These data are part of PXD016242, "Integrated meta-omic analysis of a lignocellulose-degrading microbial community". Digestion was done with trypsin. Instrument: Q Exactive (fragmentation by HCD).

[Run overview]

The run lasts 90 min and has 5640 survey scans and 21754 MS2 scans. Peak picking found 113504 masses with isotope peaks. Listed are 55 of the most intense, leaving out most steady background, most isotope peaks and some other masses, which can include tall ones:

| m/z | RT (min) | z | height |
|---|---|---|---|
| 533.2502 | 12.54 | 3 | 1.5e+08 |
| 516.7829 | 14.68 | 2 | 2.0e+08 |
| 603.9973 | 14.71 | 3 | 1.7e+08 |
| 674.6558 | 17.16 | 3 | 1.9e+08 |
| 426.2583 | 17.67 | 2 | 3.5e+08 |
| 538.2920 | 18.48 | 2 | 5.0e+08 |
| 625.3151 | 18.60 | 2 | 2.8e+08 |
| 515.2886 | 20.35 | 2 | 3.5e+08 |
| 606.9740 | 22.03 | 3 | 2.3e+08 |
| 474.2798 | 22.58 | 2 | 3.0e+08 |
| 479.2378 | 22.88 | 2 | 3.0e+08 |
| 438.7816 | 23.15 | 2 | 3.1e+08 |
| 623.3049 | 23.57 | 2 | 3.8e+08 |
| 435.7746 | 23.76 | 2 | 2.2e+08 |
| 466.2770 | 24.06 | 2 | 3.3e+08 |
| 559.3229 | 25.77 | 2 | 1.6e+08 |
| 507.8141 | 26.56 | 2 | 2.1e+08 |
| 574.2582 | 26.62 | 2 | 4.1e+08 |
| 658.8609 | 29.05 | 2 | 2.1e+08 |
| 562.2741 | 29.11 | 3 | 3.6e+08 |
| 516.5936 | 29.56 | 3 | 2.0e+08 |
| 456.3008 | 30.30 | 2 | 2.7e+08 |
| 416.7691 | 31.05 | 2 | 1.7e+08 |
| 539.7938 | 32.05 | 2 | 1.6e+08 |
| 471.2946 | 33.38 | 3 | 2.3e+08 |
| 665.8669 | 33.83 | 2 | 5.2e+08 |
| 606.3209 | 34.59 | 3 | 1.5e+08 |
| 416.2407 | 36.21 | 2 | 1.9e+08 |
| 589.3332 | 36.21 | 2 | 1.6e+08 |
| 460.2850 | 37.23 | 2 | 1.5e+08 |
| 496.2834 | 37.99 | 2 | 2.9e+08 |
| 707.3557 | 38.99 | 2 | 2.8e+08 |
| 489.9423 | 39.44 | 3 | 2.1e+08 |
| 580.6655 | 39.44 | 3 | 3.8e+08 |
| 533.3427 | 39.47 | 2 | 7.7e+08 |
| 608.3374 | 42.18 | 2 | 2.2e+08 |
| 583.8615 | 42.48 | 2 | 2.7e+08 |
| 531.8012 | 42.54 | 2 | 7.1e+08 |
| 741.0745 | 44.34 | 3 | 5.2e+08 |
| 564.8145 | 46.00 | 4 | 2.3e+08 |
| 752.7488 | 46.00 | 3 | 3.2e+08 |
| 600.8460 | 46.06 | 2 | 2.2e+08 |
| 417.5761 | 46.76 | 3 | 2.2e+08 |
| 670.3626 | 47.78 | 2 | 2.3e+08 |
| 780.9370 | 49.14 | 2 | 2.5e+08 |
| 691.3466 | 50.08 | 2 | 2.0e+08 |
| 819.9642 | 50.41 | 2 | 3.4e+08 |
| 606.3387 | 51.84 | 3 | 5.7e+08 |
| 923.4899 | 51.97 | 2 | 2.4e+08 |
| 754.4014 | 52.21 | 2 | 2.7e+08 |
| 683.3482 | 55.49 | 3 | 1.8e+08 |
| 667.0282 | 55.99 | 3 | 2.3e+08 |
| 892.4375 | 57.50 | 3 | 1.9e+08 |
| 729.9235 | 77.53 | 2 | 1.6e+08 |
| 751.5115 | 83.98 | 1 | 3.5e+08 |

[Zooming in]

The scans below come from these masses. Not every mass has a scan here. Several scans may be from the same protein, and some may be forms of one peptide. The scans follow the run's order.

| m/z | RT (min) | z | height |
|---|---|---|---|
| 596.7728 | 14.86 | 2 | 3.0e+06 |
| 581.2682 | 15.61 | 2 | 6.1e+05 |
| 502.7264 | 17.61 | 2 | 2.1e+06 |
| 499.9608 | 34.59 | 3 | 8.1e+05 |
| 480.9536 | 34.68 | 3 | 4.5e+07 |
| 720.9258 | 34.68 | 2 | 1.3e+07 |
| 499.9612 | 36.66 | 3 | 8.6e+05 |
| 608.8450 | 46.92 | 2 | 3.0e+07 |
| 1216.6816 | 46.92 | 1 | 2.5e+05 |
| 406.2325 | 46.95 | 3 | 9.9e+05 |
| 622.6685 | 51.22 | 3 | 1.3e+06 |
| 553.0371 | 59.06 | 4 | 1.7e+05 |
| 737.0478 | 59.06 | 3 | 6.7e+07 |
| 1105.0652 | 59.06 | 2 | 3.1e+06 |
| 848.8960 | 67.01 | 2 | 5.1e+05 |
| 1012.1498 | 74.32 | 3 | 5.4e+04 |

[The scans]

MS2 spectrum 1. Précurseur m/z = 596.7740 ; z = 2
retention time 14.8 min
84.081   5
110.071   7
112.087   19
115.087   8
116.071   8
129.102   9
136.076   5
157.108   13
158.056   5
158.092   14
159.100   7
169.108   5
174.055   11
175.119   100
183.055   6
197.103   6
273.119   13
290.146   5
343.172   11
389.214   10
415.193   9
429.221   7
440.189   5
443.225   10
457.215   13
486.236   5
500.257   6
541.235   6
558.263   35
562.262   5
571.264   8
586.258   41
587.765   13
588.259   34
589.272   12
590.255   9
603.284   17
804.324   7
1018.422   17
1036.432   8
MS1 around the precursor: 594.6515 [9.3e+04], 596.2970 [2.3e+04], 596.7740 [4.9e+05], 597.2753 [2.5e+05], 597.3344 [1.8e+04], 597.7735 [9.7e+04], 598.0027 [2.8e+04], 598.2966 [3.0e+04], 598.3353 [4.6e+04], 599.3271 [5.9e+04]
Assignments: 112.087 is immonium R-NH3; 157.108 is y1-H2O; 158.092 is y1-NH3; 175.119 is y1; 197.103 is b2-NH3; 273.119 is y2-NH3; 290.146 is y2; 343.172 is b3; 389.214 is y3; 429.221 is a4; 440.189 is b4-NH3; 457.215 is b4; 558.263 is a5; 586.258 is b5; 587.765 is precursor-H2O(2+); 588.259 is precursor-NH3(2+); 589.272 is y4-H2O; 590.255 is y4-NH3; 804.324 is b6; 1018.422 is b8; 1036.432 is y8
Assignment: RGENEW[+31.9898]VDR (confidence 0.90)
Protein: Elongation factor Tu (tuf, B5Y989, Coprothermobacter proteolyticus)

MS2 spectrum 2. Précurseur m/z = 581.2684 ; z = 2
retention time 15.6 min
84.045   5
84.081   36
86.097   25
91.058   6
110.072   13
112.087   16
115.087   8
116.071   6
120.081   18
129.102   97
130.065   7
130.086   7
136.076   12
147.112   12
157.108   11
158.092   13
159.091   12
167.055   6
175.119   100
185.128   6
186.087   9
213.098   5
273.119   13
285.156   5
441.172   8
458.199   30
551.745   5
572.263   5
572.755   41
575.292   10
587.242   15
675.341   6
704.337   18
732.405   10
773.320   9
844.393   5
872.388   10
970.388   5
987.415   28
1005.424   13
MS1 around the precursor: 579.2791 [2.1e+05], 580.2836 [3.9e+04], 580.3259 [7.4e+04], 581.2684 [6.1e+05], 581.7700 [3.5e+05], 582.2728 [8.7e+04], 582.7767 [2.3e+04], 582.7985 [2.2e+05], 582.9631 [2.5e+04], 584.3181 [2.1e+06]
Against scan 1, this peptide measures about 31.01 Da lighter. Recurring here: that scan's y1. Moved by the same mass: that scan's b6 to 773.320, b8 to 987.415, y8 to 1005.424.
Assignments: 84.045 is immonium E-H2O; 112.087 is immonium R-NH3; 157.108 is y1-H2O; 158.092 is y1-NH3; 159.091 is immonium W; 175.119 is y1; 273.119 is y2-NH3; 441.172 is b4-NH3; 458.199 is b4; 572.263 is precursor-H2O(2+); 572.755 is precursor-NH3(2+); 575.292 is y4; 587.242 is b5; 704.337 is y5; 773.320 is b6; 844.393 is a7; 872.388 is b7; 970.388 is b8-NH3; 987.415 is b8; 1005.424 is y8
Assignment: RGEN[+0.9840]EWVDR (confidence 0.98)
Protein: Elongation factor Tu (tuf, B5Y989, Coprothermobacter proteolyticus)

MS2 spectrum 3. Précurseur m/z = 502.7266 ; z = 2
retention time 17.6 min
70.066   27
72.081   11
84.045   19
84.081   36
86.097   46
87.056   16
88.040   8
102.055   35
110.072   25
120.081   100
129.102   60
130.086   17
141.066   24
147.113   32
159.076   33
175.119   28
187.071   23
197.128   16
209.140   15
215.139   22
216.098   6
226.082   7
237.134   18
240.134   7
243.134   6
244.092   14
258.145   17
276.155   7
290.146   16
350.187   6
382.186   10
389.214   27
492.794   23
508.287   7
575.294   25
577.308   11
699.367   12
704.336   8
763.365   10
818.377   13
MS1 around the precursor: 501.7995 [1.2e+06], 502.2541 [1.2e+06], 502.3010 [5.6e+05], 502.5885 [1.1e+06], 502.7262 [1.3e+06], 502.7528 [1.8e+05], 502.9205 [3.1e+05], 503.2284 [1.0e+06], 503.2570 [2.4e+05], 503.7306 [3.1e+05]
Against scan 2, this peptide measures about 157.08 Da lighter. Shared peaks include that scan's y1, y4 and y5.
Assignments: 72.081 is immonium V; 84.045 is immonium E-H2O; 87.056 is immonium N; 88.040 is immonium D; 102.055 is immonium E; 159.076 is a2; 175.119 is y1; 187.071 is b2; 290.146 is y2; 389.214 is y3; 575.294 is y4; 704.336 is y5; 818.377 is y6
Assignment: GENEWVDR (confidence 0.99)
Protein: Elongation factor Tu (tuf, B5Y989, Coprothermobacter proteolyticus)

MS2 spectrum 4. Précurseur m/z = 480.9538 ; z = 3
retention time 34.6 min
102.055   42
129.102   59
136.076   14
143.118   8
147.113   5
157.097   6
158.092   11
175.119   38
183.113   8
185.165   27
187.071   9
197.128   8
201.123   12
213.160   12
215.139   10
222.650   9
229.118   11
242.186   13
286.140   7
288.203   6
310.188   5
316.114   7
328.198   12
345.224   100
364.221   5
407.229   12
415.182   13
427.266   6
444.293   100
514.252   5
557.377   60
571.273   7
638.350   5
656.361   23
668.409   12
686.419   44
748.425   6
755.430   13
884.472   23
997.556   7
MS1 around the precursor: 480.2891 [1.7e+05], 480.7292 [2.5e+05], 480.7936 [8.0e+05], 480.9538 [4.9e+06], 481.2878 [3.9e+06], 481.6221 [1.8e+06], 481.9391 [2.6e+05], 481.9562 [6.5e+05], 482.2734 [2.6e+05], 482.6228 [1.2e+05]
Assignments: 102.055 is immonium E; 129.102 is VG-CO internal; 157.097 is VG internal; 158.092 is y1-NH3; 175.119 is y1; 185.165 is IV-CO internal; 187.071 is GE internal; 201.123 is EV-CO internal; 213.160 is IV internal; 222.650 is y4(2+); 229.118 is EV internal; 242.186 is b2; 286.140 is VGE internal; 288.203 is y2; 316.114 is GEE internal; 328.198 is y3-NH3; 345.224 is y3; 415.182 is VGEE internal; 427.266 is y4-NH3; 444.293 is y4; 557.377 is y5; 638.350 is b6-H2O; 656.361 is b6; 668.409 is y6-H2O; 686.419 is y6; 755.430 is b7; 884.472 is b8; 997.556 is b9
Assignment: LKVGEEVEIVGLR (confidence 0.98)
Protein: Elongation factor Tu (tuf, B5Y989, Coprothermobacter proteolyticus)

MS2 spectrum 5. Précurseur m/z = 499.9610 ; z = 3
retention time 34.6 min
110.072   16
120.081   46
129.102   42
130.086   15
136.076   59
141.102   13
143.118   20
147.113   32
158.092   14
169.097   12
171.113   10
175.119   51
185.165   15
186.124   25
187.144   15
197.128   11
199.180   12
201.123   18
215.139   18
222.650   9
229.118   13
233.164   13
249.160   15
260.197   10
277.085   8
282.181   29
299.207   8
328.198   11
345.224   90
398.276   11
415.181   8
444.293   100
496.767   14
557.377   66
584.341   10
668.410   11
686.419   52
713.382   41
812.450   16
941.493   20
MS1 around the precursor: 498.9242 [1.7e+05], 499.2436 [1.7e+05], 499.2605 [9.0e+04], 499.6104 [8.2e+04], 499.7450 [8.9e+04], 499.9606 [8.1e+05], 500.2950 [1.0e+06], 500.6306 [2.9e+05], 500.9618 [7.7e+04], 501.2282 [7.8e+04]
Against scan 4, this peptide measures about 57.02 Da heavier. Shared peaks include scan 4's y1, y3, y4, y4(2+), y5 and y6. Moved by the same mass: that scan's b2 to 299.207, b6 to 713.382, b7 to 812.450, b8 to 941.493.
Assignments: 141.102 is b2-H2O(2+); 143.118 is a1; 158.092 is y1-NH3; 171.113 is b1; 175.119 is y1; 201.123 is EV-CO internal; 222.650 is y4(2+); 229.118 is EV internal; 282.181 is b2-NH3; 299.207 is b2; 328.198 is y3-NH3; 345.224 is y3; 398.276 is b3; 415.181 is VGEE internal; 444.293 is y4; 557.377 is y5; 584.341 is b5; 668.410 is y6-H2O; 686.419 is y6; 713.382 is b6; 812.450 is b7; 941.493 is b8
Assignment: [+57.0215]-LKVGEEVEIVGLR (confidence 0.65); else LK[+57.0215]VGEEVEIVGLR (confidence 0.25); else other (confidence 0.10)
Protein: Elongation factor Tu (tuf, B5Y989, Coprothermobacter proteolyticus)

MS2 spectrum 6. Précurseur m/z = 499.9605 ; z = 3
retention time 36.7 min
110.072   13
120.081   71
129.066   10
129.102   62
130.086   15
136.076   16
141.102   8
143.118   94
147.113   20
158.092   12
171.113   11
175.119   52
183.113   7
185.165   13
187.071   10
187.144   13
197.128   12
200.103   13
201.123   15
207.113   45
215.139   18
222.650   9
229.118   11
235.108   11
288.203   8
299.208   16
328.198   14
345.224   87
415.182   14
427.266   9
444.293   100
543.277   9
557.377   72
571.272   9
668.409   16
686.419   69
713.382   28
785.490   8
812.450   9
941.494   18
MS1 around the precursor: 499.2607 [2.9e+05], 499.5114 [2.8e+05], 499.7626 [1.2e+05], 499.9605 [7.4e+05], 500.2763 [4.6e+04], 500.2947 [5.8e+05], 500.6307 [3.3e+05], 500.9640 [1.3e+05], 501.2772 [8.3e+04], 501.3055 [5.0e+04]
Relative to scan 4, this peptide measures about 57.02 Da heavier. The peaks in common include scan 4's y1, y2, y3, y4, y4(2+), y5 and y6. Shifted by that mass: scan 4's b2 to 299.208, b6 to 713.382, b7 to 812.450, b8 to 941.494.
Assignments: 141.102 is b2-H2O(2+); 143.118 is a1; 158.092 is y1-NH3; 171.113 is b1; 175.119 is y1; 187.071 is GE internal; 201.123 is EV-CO internal; 222.650 is y4(2+); 229.118 is EV internal; 288.203 is y2; 299.208 is b2; 328.198 is y3-NH3; 345.224 is y3; 415.182 is VGEE internal; 427.266 is y4-NH3; 444.293 is y4; 557.377 is y5; 668.409 is y6-H2O; 686.419 is y6; 713.382 is b6; 785.490 is y7; 812.450 is b7; 941.494 is b8
Assignment: [+57.0215]-LKVGEEVEIVGLR (confidence 0.70); else LK[+57.0215]VGEEVEIVGLR (confidence 0.20); else other (confidence 0.10)
Protein: Elongation factor Tu (tuf, B5Y989, Coprothermobacter proteolyticus)

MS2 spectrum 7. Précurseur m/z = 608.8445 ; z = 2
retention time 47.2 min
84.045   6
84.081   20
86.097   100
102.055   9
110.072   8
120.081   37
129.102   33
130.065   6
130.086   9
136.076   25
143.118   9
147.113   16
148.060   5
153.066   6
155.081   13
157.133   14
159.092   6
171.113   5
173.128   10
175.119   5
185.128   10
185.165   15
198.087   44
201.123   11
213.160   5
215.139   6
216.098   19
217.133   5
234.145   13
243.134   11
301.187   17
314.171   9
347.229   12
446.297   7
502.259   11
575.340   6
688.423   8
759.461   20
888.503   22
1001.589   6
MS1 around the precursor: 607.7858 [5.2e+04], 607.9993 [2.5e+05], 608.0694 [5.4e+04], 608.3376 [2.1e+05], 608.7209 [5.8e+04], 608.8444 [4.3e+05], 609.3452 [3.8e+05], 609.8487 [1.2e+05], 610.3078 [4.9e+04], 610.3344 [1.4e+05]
Assignments: 84.045 is immonium E-H2O; 84.081 is immonium K-NH3; 86.097 is immonium L/I; 102.055 is immonium E; 129.102 is y1-H2O; 130.086 is y1-NH3; 147.113 is y1; 157.133 is AL-CO internal; 173.128 is LS-CO internal; 185.128 is AL internal; 185.165 is VL-CO internal; 198.087 is b3-H2O; 201.123 is LS internal; 213.160 is VL internal; 215.139 is LE-CO internal; 216.098 is b3; 234.145 is y2; 243.134 is LE internal; 314.171 is ALE internal; 347.229 is y3; 446.297 is y4; 575.340 is y5; 688.423 is y6; 759.461 is y7; 888.503 is y8; 1001.589 is y9
Assignment: GSALEALEVLSK (confidence 0.99)
Protein: Elongation factor Tu (tuf, B5Y989, Coprothermobacter proteolyticus)

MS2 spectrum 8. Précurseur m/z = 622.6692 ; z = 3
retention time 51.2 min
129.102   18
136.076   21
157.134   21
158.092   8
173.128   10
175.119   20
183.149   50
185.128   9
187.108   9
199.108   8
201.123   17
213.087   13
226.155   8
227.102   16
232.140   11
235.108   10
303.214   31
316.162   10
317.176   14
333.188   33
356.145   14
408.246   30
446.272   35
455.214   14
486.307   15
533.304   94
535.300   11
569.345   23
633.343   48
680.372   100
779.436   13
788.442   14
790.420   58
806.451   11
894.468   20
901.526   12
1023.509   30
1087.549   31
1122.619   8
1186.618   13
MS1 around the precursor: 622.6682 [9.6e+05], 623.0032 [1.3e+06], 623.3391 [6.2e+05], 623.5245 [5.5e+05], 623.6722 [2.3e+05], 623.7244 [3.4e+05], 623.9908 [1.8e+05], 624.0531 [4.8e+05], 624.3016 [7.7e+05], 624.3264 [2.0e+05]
Assignments: 158.092 is y1-NH3; 173.128 is SI-CO internal; 175.119 is y1; 201.123 is SI internal; 226.155 is b2; 232.140 is y2; 235.108 is FS internal; 316.162 is y3-NH3; 317.176 is b5(2+); 333.188 is y3; 446.272 is y4; 455.214 is PIED internal; 486.307 is b4; 533.304 is y5; 569.345 is b5-CH4SO; 633.343 is b5; 680.372 is y6; 779.436 is y7; 894.468 is y8; 1023.509 is y9; 1087.549 is b9; 1122.619 is b10-CH4SO; 1186.618 is b10
Assignment: KPFLM[+15.9949]PIEDVFSITGR (confidence 0.99)
Protein: Elongation factor Tu (tuf, B5Y989, Coprothermobacter proteolyticus)

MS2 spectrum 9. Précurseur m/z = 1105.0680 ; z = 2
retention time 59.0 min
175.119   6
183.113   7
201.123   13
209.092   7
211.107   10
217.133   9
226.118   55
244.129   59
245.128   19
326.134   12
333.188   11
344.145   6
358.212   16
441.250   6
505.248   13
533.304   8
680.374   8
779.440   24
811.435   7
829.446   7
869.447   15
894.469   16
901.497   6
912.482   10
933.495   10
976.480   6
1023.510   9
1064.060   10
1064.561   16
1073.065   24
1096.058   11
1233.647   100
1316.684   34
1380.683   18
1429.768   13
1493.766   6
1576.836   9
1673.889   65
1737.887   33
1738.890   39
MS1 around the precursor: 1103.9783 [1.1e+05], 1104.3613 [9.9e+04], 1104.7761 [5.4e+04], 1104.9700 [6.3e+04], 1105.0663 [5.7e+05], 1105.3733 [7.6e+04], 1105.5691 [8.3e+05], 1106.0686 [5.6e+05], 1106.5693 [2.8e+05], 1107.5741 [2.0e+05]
Compared with scan 8, the neutral mass is about 343.14 Da heavier. Shared peaks include that scan's y1, y3, y5, y6, y7, y8 and y9. Moved by the same mass: scan 8's b4 to 829.446 (b7 here), b5 to 976.480 (b8 here).
Assignments: 175.119 is y1; 201.123 is a2; 211.107 is b2-H2O; 217.133 is PF-CO internal; 244.129 is DK internal; 245.128 is PF internal; 326.134 is b3-H2O; 333.188 is y3; 344.145 is b3; 358.212 is PFL internal; 505.248 is PFLM[+15.9949] internal; 533.304 is y5; 680.374 is y6; 779.440 is y7; 811.435 is b7-H2O; 829.446 is b7; 869.447 is y15(2+); 894.469 is y8; 901.497 is y16-CH4SO(2+); 912.482 is b8-CH4SO; 933.495 is y16(2+); 976.480 is b8; 1023.510 is y9; 1073.065 is precursor-CH4SO(2+); 1096.058 is precursor-H2O(2+); 1233.647 is y11; 1316.684 is y12-CH4SO; 1380.683 is y12; 1429.768 is y13-CH4SO; 1493.766 is y13; 1576.836 is y14-CH4SO; 1673.889 is y15-CH4SO; 1737.887 is y15; 1738.890 is y15 13C
Assignment: EVDKPFLM[+15.9949]PIEDVFSITGR (confidence 0.99)
Protein: Elongation factor Tu (tuf, B5Y989, Coprothermobacter proteolyticus)

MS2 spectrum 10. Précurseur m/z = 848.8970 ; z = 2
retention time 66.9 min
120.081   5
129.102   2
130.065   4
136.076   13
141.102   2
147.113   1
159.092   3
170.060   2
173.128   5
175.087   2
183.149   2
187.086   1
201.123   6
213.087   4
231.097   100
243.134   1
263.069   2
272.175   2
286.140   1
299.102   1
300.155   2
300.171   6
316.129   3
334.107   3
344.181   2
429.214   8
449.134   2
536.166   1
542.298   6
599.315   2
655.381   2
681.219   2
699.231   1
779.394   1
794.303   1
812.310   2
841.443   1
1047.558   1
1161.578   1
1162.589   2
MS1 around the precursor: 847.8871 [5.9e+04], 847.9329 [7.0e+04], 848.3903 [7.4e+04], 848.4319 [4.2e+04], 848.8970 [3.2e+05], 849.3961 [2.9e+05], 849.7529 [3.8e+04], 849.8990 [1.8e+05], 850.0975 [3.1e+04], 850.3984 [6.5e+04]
Assignments: 136.076 is immonium Y; 159.092 is immonium W; 213.087 is y2-H2O; 231.097 is y2; 243.134 is EL internal; 263.069 is M[+15.9949]D internal; 272.175 is a2; 300.155 is IDA internal; 300.171 is b2; 316.129 is WE internal; 334.107 is DAM[+15.9949] internal; 344.181 is y3; 429.214 is b3; 449.134 is DAM[+15.9949]D internal; 542.298 is b4; 655.381 is b5; 841.443 is b7
Assignment: IWELIDAM[+15.9949]DSYIPD (confidence 0.99)
Protein: Elongation factor Tu (tuf, B5Y989, Coprothermobacter proteolyticus)

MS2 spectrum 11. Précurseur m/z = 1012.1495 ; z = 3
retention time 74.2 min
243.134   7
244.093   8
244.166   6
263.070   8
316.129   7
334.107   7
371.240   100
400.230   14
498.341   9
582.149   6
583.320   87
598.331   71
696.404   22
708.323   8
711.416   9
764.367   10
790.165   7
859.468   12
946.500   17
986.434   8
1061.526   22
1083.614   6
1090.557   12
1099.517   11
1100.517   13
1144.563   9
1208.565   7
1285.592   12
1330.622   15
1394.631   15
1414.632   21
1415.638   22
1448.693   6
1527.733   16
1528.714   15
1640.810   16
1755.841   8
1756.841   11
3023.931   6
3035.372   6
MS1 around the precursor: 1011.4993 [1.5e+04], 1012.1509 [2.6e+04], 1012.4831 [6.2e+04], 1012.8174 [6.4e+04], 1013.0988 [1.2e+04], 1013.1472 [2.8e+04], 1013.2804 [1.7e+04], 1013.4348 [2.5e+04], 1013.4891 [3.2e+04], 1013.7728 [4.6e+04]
Assignments: 243.134 is EL internal; 244.093 is EN internal; 263.070 is M[+15.9949]D internal; 316.129 is EW internal; 334.107 is DAM[+15.9949] internal; 371.240 is y3; 583.320 is y5; 696.404 is y6; 764.367 is b12(2+); 859.468 is y7; 946.500 is y8; 986.434 is b8; 1061.526 is y9; 1099.517 is b9; 1100.517 is b9 13C; 1144.563 is y10-CH4SO; 1208.565 is y10; 1285.592 is b10; 1330.622 is y12-CH4SO; 1394.631 is y12; 1414.632 is b11; 1415.638 is b11 13C; 1527.733 is b12; 1640.810 is b13; 1755.841 is b14; 1756.841 is b14 13C
Assignment: GENEWVDRIWELIDAM[+15.9949]DSYIPDPVR (confidence 0.99)
Protein: Elongation factor Tu (tuf, B5Y989, Coprothermobacter proteolyticus)

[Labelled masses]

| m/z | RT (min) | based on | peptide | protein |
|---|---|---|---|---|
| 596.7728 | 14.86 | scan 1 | RGENEW[+31.9898]VDR | tuf |
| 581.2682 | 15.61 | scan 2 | RGEN[+0.9840]EWVDR | tuf |
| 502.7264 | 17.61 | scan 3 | GENEWVDR | tuf |
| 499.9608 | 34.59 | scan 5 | [+57.0215]-LKVGEEVEIVGLR (site uncertain) | tuf |
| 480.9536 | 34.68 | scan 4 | LKVGEEVEIVGLR | tuf |
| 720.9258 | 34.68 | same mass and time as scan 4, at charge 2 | LKVGEEVEIVGLR | tuf |
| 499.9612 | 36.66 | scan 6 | [+57.0215]-LKVGEEVEIVGLR (site uncertain) | tuf |
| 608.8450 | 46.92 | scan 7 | GSALEALEVLSK | tuf |
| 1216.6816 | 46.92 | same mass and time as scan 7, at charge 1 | GSALEALEVLSK | tuf |
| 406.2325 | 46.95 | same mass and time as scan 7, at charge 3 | GSALEALEVLSK | tuf |
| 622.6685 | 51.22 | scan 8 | KPFLM[+15.9949]PIEDVFSITGR | tuf |
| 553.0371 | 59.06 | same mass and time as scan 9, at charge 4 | EVDKPFLM[+15.9949]PIEDVFSITGR | tuf |
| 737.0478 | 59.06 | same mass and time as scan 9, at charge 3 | EVDKPFLM[+15.9949]PIEDVFSITGR | tuf |
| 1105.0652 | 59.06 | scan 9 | EVDKPFLM[+15.9949]PIEDVFSITGR | tuf |
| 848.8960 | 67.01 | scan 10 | IWELIDAM[+15.9949]DSYIPD | tuf |
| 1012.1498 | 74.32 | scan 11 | GENEWVDRIWELIDAM[+15.9949]DSYIPDPVR | tuf |

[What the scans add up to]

- Scans 1, 2, 3, 4, 5, 6, 7, 8, 9, 10 and 11: 8 peptides of Elongation factor Tu (tuf, B5Y989, Coprothermobacter proteolyticus). These scans cover residues 173-184, 190-234 and 247-259 of its 405 residues.